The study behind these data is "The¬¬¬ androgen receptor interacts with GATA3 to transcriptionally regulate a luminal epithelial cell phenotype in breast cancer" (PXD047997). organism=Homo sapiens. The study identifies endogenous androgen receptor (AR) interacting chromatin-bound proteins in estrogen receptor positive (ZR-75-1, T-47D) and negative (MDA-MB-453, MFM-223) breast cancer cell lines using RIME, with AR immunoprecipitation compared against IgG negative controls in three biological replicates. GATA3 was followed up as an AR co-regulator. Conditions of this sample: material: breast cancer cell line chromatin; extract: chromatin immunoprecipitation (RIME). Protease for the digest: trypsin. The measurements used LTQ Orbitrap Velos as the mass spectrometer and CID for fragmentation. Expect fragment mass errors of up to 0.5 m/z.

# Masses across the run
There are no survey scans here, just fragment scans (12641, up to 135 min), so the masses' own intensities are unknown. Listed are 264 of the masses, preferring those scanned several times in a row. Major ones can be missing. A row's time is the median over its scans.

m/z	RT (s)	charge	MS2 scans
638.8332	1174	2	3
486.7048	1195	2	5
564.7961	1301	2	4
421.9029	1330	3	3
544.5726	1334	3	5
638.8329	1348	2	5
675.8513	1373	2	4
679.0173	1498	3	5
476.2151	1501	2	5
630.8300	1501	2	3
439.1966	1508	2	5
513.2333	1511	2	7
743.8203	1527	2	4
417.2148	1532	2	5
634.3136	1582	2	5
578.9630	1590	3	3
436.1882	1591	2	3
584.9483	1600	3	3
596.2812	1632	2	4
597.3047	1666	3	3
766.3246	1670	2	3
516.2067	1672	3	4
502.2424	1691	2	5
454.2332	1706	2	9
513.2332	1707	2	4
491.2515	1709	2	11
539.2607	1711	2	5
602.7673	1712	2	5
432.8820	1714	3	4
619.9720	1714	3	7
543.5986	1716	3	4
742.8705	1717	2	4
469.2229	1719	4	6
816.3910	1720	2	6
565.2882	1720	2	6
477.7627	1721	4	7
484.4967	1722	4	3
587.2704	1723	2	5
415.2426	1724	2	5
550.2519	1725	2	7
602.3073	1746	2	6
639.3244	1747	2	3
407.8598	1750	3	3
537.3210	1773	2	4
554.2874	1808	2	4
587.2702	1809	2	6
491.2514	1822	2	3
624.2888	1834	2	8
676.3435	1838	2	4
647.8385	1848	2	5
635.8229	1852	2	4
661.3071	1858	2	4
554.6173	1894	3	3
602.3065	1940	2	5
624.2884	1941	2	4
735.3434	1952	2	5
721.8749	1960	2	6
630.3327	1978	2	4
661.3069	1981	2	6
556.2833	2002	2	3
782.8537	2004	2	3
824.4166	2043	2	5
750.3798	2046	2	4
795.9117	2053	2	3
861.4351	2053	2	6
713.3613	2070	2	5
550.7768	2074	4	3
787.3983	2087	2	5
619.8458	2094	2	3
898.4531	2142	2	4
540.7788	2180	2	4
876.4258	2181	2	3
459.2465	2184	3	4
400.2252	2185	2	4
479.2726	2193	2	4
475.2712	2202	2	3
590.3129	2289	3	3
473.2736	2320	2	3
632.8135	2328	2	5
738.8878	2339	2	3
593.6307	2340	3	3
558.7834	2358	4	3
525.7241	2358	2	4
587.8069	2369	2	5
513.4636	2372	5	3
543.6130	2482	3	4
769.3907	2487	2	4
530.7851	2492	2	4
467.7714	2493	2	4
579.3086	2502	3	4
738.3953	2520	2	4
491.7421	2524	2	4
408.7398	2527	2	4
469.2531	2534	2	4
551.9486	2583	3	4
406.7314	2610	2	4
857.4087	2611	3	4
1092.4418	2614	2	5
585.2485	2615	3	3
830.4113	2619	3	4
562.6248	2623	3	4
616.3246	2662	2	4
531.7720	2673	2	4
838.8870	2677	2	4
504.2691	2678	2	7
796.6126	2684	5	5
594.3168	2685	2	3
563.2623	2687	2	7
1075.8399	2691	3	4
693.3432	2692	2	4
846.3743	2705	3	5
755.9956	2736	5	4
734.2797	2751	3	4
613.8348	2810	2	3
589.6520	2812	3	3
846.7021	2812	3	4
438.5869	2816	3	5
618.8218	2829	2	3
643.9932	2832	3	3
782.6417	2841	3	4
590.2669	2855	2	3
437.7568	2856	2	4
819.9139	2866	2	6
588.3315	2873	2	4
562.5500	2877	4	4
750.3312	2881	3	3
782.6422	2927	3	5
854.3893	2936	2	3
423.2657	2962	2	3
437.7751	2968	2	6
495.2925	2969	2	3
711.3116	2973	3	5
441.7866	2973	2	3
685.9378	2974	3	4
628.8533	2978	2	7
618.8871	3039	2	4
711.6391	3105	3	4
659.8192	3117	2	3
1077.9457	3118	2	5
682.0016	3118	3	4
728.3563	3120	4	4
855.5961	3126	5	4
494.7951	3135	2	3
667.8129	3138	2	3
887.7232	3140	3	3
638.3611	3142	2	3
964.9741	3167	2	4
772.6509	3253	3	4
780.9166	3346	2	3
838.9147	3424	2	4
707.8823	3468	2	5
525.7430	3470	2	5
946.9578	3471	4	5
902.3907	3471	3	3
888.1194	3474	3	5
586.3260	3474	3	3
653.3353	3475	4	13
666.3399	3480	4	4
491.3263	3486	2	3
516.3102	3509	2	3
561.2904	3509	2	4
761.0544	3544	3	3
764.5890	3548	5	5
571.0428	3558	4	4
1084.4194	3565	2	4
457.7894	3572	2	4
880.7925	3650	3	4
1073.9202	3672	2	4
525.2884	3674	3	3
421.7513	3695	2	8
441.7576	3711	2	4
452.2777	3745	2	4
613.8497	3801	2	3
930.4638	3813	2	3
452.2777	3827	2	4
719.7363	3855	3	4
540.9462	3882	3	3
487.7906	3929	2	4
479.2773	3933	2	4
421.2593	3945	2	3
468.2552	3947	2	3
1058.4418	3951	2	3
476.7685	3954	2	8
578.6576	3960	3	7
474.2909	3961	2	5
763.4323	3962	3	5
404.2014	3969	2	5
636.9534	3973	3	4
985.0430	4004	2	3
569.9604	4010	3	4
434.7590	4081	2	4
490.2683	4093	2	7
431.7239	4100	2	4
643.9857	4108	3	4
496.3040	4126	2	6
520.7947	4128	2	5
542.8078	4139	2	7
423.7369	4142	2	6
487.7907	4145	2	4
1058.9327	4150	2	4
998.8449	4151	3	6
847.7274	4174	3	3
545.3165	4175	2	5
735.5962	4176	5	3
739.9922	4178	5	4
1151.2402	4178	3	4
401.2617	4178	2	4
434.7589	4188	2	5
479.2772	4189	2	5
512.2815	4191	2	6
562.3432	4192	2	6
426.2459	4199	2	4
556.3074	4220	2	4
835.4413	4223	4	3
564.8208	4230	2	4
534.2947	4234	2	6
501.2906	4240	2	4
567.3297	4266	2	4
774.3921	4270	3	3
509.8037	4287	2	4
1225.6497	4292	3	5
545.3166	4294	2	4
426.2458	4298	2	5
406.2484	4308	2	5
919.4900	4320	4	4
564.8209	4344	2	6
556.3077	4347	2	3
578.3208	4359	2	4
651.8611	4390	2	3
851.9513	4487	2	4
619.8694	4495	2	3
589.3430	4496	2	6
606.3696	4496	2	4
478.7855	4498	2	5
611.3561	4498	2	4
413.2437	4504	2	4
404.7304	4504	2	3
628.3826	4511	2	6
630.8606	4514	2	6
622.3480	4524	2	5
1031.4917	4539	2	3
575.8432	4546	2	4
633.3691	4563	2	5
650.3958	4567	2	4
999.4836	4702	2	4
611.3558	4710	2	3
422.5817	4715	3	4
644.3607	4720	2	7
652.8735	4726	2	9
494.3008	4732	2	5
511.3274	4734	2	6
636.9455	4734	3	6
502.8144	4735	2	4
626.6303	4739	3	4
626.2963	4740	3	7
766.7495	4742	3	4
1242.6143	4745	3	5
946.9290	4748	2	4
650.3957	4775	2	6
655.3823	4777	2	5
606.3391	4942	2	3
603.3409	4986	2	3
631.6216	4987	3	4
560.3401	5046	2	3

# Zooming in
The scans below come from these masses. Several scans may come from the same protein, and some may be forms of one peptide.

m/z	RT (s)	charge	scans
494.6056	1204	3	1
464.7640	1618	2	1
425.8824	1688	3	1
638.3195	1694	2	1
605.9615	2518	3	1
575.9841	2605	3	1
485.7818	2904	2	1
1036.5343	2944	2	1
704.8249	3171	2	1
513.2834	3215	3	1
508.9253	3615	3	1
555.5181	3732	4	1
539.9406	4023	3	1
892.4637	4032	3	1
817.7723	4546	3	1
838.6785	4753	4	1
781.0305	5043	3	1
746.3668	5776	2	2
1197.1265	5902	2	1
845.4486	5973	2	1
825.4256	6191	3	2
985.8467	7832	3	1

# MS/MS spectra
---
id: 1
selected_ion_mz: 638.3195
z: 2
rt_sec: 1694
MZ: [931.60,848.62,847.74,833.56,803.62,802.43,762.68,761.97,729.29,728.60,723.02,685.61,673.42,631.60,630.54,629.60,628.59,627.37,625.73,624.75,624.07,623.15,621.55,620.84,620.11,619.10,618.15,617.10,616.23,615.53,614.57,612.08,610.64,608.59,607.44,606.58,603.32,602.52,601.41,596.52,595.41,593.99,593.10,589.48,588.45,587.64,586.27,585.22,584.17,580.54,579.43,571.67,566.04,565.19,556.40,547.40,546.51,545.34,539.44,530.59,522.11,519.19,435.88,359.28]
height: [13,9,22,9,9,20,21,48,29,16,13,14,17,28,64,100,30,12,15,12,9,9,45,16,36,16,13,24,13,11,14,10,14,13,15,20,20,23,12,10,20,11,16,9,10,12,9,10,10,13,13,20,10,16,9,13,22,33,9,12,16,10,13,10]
Possible identities:
1. TNEEEKWLAR: 0.99
Fragment ions: y3 at 359.28 | y4 at 545.34 | y5 at 673.42 | y6 at 802.43 | y7 at 931.60 | b5-H2O at 585.22 | parent-H2O 2+ at 629.60 | y6 isotope at 803.62

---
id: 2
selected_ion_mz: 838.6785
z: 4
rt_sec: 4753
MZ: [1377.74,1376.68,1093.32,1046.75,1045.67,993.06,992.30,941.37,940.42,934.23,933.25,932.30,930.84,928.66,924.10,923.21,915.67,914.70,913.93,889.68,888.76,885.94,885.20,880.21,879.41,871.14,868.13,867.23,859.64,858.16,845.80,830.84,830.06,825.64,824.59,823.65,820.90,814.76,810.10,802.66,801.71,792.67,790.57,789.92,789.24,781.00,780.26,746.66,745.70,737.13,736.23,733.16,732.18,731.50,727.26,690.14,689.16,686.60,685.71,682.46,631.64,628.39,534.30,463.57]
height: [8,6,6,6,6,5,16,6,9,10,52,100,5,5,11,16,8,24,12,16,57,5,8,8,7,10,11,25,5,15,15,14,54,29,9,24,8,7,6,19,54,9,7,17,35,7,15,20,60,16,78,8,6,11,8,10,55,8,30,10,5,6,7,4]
Possible identities:
1. AFAMIIDKLEEDISSSMTNSTAASRPPVTLR: 0.90
Fragment ions: y6 at 682.46 | y8 2+ at 463.57 | y12 2+ at 628.39 | y13 2+ at 685.71 | y14 2+ at 736.23 | y15 2+ at 801.71 | y17 2+ at 888.76 | y18 2+ at 932.30 | y26 3+ at 940.42 | b5 at 534.30 | b12 at 1376.68 | b12 2+ at 689.16 | b13 2+ at 745.70 | b14 2+ at 789.24 | b18 2+ at 992.30 | y15-H2O 2+ at 792.67 | y17-H2O 2+ at 879.41 | b15-H2O 2+ at 823.65 | y18-H2O 2+ or b26 3+ at 923.21

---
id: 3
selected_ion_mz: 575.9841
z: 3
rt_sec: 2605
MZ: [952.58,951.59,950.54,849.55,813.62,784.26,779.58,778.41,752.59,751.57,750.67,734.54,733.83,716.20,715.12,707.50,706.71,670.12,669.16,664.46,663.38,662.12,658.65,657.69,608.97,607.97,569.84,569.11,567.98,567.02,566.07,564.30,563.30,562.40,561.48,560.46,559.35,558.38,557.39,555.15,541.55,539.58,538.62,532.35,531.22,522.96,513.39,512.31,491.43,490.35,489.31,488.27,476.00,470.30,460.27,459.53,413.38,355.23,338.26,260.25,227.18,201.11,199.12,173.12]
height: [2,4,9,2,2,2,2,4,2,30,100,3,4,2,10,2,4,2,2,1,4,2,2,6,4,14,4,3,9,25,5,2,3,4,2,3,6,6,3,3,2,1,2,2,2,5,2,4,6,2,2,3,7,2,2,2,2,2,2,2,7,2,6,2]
Possible identities:
1. LIADVAPSAIREN(deam)DIK: 0.80
Fragment ions: y2 at 260.25 | y11 2+ at 607.97 | y13 2+ at 715.12 | y14 2+ at 750.67 | b2 at 227.18 | b5 at 512.31 | a2 at 199.12 | b5 isotope at 513.39

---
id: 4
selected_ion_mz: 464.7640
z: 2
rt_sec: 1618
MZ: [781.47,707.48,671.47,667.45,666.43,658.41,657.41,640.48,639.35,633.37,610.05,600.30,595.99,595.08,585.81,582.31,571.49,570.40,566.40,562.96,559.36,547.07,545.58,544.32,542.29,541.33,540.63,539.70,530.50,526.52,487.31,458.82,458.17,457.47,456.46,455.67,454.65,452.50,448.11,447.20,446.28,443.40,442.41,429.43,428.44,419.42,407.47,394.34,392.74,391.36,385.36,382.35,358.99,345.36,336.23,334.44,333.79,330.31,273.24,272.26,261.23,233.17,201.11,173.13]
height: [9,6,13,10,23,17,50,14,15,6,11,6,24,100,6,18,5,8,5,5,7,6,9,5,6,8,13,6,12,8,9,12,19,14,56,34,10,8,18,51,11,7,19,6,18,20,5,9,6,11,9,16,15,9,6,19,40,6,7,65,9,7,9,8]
Possible identities:
1. GSITQGIPR: 0.90
2. SPSGLKSPR: 0.05
More than one sequence is compatible with the scan.
Fragment ions for the first candidate: y2 at 272.26 | y3 at 385.36 | y4 at 442.41 | y5 at 570.40 | y6 at 671.47 | y6 2+ at 336.23 | y7 2+ at 392.74 | b5 at 487.31 | b6 at 544.32 | b7 at 657.41 | b7-H2O at 639.35 | parent-H2O 2+ at 455.67 | y4 isotope at 443.40 | b7 isotope at 658.41

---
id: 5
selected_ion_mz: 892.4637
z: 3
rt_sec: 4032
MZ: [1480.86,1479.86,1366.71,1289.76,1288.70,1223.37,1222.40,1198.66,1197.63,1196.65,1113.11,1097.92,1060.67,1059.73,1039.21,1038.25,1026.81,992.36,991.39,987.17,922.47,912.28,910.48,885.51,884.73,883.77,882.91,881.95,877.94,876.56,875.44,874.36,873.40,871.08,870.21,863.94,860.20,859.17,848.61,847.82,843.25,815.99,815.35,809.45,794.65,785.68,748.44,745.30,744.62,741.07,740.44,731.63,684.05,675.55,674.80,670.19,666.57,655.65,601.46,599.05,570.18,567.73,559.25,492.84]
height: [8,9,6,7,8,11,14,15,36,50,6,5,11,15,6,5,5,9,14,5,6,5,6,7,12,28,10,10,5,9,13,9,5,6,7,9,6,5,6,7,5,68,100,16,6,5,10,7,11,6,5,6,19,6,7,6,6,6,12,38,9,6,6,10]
Possible identities:
1. TMPDLHSQPVLFIPDVHFANLQR: 0.99
Fragment ions: y5 at 601.46 | y6 at 748.44 | y8 2+ at 492.84 | y10 at 1196.65 | y10 2+ at 599.05 | y13 2+ at 785.68 | y15 2+ at 883.77 | y17 2+ at 991.39 | y18 2+ at 1059.73 | y19 3+ at 744.62 | y21 2+ at 1222.40 | y21 3+ at 815.35 | b8 at 910.48 | b12 at 1366.71 | b12 2+ at 684.05 | b13 at 1479.86 | b13 2+ at 740.44 | b18 2+ at 1038.25 | y10 isotope at 1197.63 | b13 isotope at 1480.86

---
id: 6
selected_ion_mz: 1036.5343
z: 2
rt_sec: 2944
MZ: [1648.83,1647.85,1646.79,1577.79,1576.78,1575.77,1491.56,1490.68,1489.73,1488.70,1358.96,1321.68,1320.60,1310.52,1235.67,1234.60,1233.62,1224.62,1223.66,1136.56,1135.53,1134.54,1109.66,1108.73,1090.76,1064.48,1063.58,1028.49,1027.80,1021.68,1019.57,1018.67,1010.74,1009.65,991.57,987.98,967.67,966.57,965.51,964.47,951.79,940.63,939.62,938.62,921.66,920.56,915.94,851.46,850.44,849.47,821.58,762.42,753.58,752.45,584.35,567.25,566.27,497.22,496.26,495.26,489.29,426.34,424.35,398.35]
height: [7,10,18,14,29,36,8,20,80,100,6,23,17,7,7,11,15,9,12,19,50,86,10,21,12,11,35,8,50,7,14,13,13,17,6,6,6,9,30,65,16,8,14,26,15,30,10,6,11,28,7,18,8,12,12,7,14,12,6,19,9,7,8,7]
Possible identities:
1. VAALAASPASVAVDSGSELNSR: 0.99
Fragment ions: y4 at 489.29 | y7 at 762.42 | y8 at 849.47 | y9 at 964.47 | y10 at 1063.58 | y11 at 1134.54 | y12 at 1233.62 | y13 at 1320.60 | y15 at 1488.70 | y16 at 1575.77 | y17 at 1646.79 | y19 2+ at 915.94 | y20 2+ at 951.79 | b5 at 426.34 | b6 at 497.22 | b7 at 584.35 | b9 at 752.45 | b11 at 938.62 | b12 at 1009.65 | b13 at 1108.73 | b14 at 1223.66 | b7-H2O at 566.27 | b10-H2O at 821.58 | b11-H2O at 920.56 | b12-H2O at 991.57 | b13-H2O at 1090.76 | a5 at 398.35 | parent-H2O 2+ at 1027.80 | b7-H2O isotope at 567.25 | b9 isotope at 753.58 | y8 isotope at 850.44 | b11-H2O isotope at 921.66 | b11 isotope at 939.62 | y9 isotope at 965.51 | b12 isotope at 1010.74 | y10 isotope at 1064.48 | b13 isotope at 1109.66 | y11 isotope at 1135.53 | b14 isotope at 1224.62 | y12 isotope at 1234.60 | y15 isotope at 1489.73 | y16 isotope at 1576.78 | y17 isotope at 1647.85

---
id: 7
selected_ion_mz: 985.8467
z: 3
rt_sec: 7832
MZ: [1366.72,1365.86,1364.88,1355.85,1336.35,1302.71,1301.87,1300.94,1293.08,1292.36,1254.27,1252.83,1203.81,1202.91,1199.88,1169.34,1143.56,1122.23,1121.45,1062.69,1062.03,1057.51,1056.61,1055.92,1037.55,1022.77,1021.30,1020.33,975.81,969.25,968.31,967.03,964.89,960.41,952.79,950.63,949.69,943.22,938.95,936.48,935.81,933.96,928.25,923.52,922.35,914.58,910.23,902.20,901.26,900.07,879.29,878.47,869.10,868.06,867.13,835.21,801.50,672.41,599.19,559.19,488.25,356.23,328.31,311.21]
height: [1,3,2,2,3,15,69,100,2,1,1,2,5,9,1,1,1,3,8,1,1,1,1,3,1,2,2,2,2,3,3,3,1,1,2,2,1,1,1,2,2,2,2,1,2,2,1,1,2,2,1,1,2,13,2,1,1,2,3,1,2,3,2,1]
Possible identities:
1. VGAGAPVYMAAVLEYLTAEILELAGNAAR + a sodium ion in place of a proton (+21.982 Da) (site open): 0.40
Fragment ions: y5 at 488.25 | y7 at 672.41 | y19 2+ at 1020.33 | y20 2+ at 1055.92 | y21 2+ at 1121.45 | y22 2+ at 1202.91 | y24 2+ at 1300.94 | y25 2+ at 1336.35 | y26 2+ at 1364.88 | b5 at 356.23

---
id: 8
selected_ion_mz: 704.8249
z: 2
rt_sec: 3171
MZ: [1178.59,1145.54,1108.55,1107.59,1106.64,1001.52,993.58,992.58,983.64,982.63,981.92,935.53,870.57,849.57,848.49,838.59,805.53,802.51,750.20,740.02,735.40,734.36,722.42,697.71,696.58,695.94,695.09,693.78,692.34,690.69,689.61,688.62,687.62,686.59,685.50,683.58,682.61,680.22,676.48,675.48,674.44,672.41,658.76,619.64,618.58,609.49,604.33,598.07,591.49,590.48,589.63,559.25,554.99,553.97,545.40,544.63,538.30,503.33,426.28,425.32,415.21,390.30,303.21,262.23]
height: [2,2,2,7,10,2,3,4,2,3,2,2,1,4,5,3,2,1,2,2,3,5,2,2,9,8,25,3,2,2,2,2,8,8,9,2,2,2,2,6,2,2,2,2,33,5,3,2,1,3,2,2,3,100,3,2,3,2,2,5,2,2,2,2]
Possible identities:
1. (ac)-MEPGNYATLDGAK: 0.99
Fragment ions: y4 at 390.30 | y5 at 503.33 | y6 at 604.33 | y7 at 675.48 | y8 at 838.59 | y11 at 1106.64 | y11 2+ at 553.97 | y12 2+ at 618.58 | b6 at 734.36 | b7 at 805.53 | y9-NH3 at 935.53 | y10-NH3 at 992.58 | b9-H2O at 1001.52 | y7 isotope at 676.48 | b6 isotope at 735.40 | y10-NH3 isotope at 993.58 | y11 isotope at 1107.59

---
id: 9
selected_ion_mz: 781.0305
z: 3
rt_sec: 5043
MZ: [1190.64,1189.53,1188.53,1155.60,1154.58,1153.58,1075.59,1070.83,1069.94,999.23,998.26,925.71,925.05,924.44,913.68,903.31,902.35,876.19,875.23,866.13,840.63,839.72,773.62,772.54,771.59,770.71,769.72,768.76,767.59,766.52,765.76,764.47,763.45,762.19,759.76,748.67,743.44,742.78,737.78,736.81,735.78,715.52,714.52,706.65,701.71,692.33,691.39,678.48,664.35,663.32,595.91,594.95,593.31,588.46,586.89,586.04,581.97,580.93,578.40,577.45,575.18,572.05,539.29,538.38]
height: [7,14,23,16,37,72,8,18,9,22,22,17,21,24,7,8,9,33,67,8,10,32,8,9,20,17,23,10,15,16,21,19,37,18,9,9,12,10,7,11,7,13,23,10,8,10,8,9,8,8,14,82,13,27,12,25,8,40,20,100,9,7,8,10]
Possible identities: no confident match

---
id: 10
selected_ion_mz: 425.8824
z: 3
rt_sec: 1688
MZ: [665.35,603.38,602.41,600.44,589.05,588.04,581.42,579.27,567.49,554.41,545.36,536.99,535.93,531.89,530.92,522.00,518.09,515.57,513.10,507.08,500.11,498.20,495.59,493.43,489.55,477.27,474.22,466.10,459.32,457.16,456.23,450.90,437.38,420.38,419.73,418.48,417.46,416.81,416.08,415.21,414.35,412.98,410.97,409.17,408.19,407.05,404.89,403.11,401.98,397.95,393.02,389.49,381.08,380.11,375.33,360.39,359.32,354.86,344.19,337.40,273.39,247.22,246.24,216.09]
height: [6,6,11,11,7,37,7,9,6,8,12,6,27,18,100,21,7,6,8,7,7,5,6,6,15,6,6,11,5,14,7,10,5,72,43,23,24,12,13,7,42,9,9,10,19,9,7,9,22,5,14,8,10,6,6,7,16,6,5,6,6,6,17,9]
Possible identities:
1. TNEEEKWLAR: 0.99
Fragment ions: y2 at 246.24 | y3 at 359.32 | y4 at 545.36 | y5 2+ at 337.40 | y6 2+ at 401.98 | y8 2+ at 530.92 | y9 2+ at 588.04 | b2 at 216.09 | b4 at 474.22 | b4-H2O at 456.23

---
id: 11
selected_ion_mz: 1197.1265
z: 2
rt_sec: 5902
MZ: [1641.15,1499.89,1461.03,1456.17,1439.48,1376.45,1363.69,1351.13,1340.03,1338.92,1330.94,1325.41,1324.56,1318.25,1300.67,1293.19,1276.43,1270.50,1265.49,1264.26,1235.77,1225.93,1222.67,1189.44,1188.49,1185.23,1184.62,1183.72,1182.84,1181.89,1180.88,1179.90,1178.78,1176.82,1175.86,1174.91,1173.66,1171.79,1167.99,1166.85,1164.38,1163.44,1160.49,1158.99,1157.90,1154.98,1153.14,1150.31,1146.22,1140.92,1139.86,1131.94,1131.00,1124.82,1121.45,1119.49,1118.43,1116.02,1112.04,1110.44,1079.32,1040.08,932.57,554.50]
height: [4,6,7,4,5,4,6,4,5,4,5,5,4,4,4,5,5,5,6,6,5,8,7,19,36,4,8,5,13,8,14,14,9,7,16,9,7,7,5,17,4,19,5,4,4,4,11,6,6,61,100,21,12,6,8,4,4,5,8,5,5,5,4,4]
Possible identities: not identified

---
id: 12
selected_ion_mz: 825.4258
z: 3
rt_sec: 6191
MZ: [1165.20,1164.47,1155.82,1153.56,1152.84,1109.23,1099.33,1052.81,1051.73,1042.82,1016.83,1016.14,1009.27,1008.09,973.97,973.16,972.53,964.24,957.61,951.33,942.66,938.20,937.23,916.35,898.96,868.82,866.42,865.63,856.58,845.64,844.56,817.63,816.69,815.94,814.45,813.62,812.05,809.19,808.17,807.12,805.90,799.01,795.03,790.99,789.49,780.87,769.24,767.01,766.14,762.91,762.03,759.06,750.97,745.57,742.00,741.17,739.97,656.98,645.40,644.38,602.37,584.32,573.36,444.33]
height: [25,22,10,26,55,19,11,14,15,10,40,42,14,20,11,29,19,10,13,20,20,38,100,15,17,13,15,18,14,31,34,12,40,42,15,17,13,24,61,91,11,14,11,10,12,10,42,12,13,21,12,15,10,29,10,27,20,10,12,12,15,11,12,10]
Possible identities:
1. AVSDASAGDYGSAIETLVTAISLIK plus a sodium ion in place of a proton (+21.982 Da), site not determined: 0.90
Fragment ions: y5 at 573.36 | y6 at 644.38 | y7 at 745.57 | y8 at 844.56 | y9 at 957.61 | y14 2+ at 741.17 | y15 2+ at 769.24 | y18 2+ at 937.23 | y19 2+ at 972.53 | y20 2+ at 1016.14 | y22 2+ at 1109.23 | y23 2+ at 1152.84 | b5 at 444.33 | b7 at 602.37 | b17 2+ at 815.94 | b18 2+ at 865.63 | b21 2+ at 1008.09 | b7-H2O at 584.32 | b17-H2O 2+ at 807.12 | y21 2+ or b22 2+ at 1051.73

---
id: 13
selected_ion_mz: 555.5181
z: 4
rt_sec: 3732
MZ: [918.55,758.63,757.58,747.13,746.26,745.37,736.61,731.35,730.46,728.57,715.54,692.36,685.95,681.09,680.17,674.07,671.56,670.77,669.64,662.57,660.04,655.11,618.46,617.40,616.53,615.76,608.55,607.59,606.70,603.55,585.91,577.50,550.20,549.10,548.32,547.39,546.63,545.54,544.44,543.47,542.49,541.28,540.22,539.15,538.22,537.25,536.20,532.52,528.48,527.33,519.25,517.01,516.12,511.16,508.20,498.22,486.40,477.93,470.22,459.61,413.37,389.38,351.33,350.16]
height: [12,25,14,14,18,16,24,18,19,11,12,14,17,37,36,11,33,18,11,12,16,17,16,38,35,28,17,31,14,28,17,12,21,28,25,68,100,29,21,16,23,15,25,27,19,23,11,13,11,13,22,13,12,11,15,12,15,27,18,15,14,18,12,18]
Possible identities:
1. EKHGYNMEQALGMLFWHK: 0.99
Fragment ions: y3 at 470.22 | y4 at 617.40 | y5 at 730.46 | y7 at 918.55 | y12 2+ at 746.26 | b12 2+ at 680.17 | b13 2+ at 745.37 | y4 isotope at 618.46

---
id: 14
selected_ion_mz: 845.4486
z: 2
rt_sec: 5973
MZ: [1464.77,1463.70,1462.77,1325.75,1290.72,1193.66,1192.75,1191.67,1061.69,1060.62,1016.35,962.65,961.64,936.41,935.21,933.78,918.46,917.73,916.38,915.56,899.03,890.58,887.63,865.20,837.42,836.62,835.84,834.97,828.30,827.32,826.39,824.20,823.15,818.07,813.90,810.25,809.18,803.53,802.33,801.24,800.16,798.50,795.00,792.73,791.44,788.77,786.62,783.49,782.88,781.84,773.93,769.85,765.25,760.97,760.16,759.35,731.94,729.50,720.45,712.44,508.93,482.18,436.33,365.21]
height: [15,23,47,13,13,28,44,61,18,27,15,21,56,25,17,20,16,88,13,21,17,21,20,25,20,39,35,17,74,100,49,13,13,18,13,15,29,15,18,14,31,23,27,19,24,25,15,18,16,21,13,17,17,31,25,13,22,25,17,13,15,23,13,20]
Possible identities:
1. NLN(deam)GVMVAVAELLSMK: 0.95
Fragment ions: y3 at 365.21 | y6 at 720.45 | y7 at 791.44 | y8 at 890.58 | y9 at 961.64 | y10 at 1060.62 | y11 at 1191.67 | y12 at 1290.72 | y14 at 1462.77 | y14 2+ at 731.94 | b7 at 729.50 | b13 at 1325.75 | b5-NH3 at 482.18 | b7-NH3 at 712.44 | parent-H2O 2+ at 836.62 | y9 isotope at 962.65 | y10 isotope at 1061.69 | y11 isotope at 1192.75 | y14 isotope at 1463.70

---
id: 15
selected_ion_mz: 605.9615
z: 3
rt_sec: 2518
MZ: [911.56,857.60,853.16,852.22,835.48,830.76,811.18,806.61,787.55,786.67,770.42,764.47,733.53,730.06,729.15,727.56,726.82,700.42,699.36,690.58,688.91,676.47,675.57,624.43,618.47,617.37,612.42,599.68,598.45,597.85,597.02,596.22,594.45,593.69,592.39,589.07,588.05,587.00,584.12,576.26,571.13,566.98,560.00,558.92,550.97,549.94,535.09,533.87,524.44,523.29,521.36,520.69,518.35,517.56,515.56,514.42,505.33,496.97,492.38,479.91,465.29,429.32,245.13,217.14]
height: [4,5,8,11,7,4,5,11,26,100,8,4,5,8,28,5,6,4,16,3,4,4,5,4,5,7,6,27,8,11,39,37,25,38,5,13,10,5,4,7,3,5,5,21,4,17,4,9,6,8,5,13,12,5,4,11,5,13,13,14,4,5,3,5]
Possible identities: unknown

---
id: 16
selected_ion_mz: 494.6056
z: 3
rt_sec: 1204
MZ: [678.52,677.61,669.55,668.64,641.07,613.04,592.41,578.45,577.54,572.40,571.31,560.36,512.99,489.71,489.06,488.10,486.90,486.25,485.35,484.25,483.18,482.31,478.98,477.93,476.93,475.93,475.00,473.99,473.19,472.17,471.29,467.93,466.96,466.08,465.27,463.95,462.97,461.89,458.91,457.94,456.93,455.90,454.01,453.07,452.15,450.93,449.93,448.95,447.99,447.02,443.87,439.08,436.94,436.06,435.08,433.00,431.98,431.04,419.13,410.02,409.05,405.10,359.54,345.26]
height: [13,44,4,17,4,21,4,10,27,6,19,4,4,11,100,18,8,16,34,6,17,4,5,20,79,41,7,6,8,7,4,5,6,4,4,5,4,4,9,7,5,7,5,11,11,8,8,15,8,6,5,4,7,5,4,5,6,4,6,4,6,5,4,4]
Possible identities:
1. KEAPPMEKPEVVK: 0.98
Fragment ions: y3 at 345.26 | y5 at 571.31 | y10 2+ at 577.54 | y11 2+ at 613.04 | y12 2+ at 677.61 | y12 3+ at 452.15 | b12 2+ or y12-H2O 2+ at 668.64 | y5 isotope at 572.40

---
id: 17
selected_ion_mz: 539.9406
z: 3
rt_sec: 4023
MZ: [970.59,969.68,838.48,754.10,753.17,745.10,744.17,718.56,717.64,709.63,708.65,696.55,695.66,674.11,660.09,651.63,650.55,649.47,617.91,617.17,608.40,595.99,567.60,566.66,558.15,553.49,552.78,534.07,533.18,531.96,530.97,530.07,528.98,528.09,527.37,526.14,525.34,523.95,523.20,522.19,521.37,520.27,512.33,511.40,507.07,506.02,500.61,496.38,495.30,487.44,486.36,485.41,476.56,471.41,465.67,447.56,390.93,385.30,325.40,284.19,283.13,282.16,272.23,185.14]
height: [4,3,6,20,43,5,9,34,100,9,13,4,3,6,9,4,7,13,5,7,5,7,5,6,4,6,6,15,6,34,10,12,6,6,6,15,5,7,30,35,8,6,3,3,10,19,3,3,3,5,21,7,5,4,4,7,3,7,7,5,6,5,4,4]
Possible identities: not identified

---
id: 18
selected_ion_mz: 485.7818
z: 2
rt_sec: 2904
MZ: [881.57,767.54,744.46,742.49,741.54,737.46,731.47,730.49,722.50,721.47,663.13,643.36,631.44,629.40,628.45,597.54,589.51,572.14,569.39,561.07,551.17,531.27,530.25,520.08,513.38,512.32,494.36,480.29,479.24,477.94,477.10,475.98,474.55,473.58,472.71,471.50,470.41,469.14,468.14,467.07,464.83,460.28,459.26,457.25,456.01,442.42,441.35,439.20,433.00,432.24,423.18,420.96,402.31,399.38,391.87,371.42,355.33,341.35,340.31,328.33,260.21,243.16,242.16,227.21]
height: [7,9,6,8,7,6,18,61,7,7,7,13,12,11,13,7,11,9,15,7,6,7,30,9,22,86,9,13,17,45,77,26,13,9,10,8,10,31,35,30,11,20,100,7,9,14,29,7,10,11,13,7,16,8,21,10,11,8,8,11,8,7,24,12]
Possible identities:
1. IITLAGPTNA: 0.99
Fragment ions: y4 at 402.31 | y5 at 459.26 | y6 at 530.25 | y7 at 643.36 | y8 at 744.46 | b2 at 227.21 | b3 at 328.33 | b4 at 441.35 | b5 at 512.32 | b6 at 569.39 | b8 at 767.54 | b9 at 881.57 | b5-H2O at 494.36 | parent-H2O 2+ at 477.10 | y5 isotope at 460.28 | b5 isotope at 513.38 | y6 isotope at 531.27

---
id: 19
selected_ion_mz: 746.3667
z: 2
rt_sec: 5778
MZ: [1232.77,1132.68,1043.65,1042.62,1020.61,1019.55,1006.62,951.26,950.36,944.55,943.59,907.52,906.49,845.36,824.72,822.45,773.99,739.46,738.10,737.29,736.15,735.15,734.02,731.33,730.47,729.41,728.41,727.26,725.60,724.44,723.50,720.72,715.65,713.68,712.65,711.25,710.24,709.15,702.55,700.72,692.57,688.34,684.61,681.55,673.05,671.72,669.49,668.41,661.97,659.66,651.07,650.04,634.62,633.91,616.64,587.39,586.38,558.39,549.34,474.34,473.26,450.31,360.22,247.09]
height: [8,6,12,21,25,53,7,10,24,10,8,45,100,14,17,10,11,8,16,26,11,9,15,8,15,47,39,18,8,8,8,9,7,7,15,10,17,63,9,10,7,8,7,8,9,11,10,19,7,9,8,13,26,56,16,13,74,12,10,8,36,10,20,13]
Possible identities:
1. DMIILPEMVGSMVG: 0.75
Fragment ions: y5 at 450.31 | y6 at 549.34 | y9 at 906.49 | y10 at 1019.55 | y11 at 1132.68 | b2 at 247.09 | b3 at 360.22 | b4 at 473.26 | b5 at 586.38 | b8 at 943.59 | b9 at 1042.62 | a5 at 558.39 | parent-H2O 2+ at 737.29 | b4 isotope at 474.34 | b5 isotope at 587.39 | y9 isotope at 907.52 | y10 isotope at 1020.61 | b9 isotope at 1043.65

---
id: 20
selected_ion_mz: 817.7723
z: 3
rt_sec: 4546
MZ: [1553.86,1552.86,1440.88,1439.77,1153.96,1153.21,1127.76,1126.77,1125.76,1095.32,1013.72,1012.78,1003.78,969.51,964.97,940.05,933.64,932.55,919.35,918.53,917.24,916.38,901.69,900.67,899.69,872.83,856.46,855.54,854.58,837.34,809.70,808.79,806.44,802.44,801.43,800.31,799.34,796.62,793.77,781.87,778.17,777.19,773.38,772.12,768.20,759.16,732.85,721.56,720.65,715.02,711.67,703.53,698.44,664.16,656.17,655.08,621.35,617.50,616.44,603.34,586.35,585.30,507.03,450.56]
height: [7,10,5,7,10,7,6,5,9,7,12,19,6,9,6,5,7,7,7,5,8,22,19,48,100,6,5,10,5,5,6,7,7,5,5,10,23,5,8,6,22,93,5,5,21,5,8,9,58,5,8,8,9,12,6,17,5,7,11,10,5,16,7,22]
Possible identities:
1. EQYSISFPESSAIIPVSGITVVK: 0.90
Fragment ions: y6 at 616.44 | y7 at 703.53 | y9 at 899.69 | y9 2+ at 450.56 | y10 at 1012.78 | y10 2+ at 507.03 | y11 at 1125.76 | y16 2+ at 799.34 | y17 2+ at 872.83 | y18 2+ at 916.38 | b5 at 621.35 | b7 at 855.54 | b12 2+ at 664.16 | b13 at 1439.77 | b13 2+ at 720.65 | b14 at 1552.86 | b14 2+ at 777.19 | b17 2+ at 918.53 | b19 2+ at 1003.78 | b5-H2O at 603.34 | b12-H2O 2+ at 655.08 | b13-H2O 2+ at 711.67 | b14-H2O 2+ at 768.20 | b7 isotope at 856.46 | y9 isotope at 900.67 | y10 isotope at 1013.72 | y11 isotope at 1126.77 | b13 isotope at 1440.88 | b14 isotope at 1553.86

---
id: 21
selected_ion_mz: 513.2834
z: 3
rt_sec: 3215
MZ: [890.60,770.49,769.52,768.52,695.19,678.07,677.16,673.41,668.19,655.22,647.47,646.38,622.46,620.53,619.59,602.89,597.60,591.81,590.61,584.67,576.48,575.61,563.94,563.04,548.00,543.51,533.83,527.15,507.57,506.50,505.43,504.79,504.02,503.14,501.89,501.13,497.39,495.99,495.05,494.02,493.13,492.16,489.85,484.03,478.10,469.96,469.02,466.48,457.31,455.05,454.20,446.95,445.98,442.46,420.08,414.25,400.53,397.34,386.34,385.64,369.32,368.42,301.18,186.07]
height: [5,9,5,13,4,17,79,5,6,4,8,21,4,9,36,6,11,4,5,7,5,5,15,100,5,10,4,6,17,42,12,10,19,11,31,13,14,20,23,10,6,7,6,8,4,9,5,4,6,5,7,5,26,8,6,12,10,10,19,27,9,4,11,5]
Possible identities:
1. ANDILKLPYSTFR: 0.99
Fragment ions: y5 at 673.41 | y6 at 770.49 | y6 2+ at 385.64 | y7 2+ at 442.46 | y8 2+ at 506.50 | y9 2+ at 563.04 | y10 2+ at 619.59 | y11 2+ at 677.16 | b2 at 186.07 | b3 at 301.18 | b4 at 414.25 | b7 at 768.52 | b7 isotope at 769.52

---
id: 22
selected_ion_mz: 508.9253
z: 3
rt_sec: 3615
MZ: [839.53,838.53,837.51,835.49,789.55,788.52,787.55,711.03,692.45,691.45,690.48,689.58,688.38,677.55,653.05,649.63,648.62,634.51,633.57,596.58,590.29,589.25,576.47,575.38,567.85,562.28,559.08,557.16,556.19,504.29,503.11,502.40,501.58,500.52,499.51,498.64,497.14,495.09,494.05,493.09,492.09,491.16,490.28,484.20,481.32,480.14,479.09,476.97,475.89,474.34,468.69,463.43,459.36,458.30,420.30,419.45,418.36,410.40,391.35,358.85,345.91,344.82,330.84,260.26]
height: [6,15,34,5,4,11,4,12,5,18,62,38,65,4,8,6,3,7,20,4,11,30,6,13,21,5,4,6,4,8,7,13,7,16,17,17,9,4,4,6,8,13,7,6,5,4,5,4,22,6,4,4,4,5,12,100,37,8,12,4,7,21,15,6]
Possible identities:
1. KETDDVFDALMLK: 0.99
Fragment ions: y2 at 260.26 | y3 at 391.35 | y4 at 504.29 | y5 at 575.38 | y6 at 690.48 | y7 at 837.51 | y7 2+ at 419.45 | b4 at 474.34 | b5 at 589.25 | b6 at 688.38 | b6 2+ at 344.82 | b7 at 835.49 | b7 2+ at 418.36 | b8 2+ at 475.89 | b10 2+ at 567.85 | b11 2+ at 633.57 | b9-H2O 2+ at 502.40 | y5 isotope at 576.47 | b5 isotope at 590.29 | y6 isotope at 691.45 | y7 isotope at 838.53

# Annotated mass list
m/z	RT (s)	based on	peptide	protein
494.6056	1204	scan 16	KEAPPMEKPEVVK	RPS15
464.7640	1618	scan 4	GSITQGIPR	-
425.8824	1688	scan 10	TNEEEKWLAR	GSE1
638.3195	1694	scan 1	TNEEEKWLAR	GSE1
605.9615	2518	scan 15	unassigned	-
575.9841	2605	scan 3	LIADVAPSAIREN(deam)DIK (uncertain)	FEN1, if the peptide is right
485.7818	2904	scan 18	IITLAGPTNA	PCBP2
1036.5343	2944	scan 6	VAALAASPASVAVDSGSELNSR	TBX3
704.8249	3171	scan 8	(ac)-MEPGNYATLDGAK	HOXB13
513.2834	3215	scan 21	ANDILKLPYSTFR	TBX3 (or a close relative)
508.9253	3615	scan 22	KETDDVFDALMLK	GRHL2
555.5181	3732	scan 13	EKHGYNMEQALGMLFWHK	RCOR1
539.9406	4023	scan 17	unassigned	-
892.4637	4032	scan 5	TMPDLHSQPVLFIPDVHFANLQR	GRHL2
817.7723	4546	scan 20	EQYSISFPESSAIIPVSGITVVK	GRHL2
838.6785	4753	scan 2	AFAMIIDKLEEDISSSMTNSTAASRPPVTLR	PCBP2
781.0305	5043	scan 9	unassigned	-
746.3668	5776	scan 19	DMIILPEMVGSMVG (uncertain)	RPS15, if the peptide is right
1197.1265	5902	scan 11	unassigned	-
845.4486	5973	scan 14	NLN(deam)GVMVAVAELLSMK	KMT2D
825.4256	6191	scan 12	AVSDASAGDYGSAIETLVTAISLIK plus a sodium ion in place of a proton (+21.982 Da), site not determined	CPSF6
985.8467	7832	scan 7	VGAGAPVYMAAVLEYLTAEILELAGNAAR plus a sodium ion in place of a proton (+21.982 Da), site not determined (only a guess)	H2AC18 (or a close relative), if the peptide is right

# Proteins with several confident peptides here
- Scans 2 and 18: 2 peptides of Poly(rC)-binding protein 2 (PCBP2, Q15366). These scans cover residues 58-67 and 71-101 of its 365 residues.
- Scans 5, 20 and 22: 3 peptides of Grainyhead-like protein 2 homolog (GRHL2, Q6ISB3). These scans cover residues 137-159, 470-492 and 544-556 of its 625 residues.
- Scans 6 and 21: 2 peptides of T-box transcription factor TBX3 (TBX3, O15119). These scans cover residues 257-269 and 674-695 of its 743 residues. 1 of the peptides could also come from a close relative.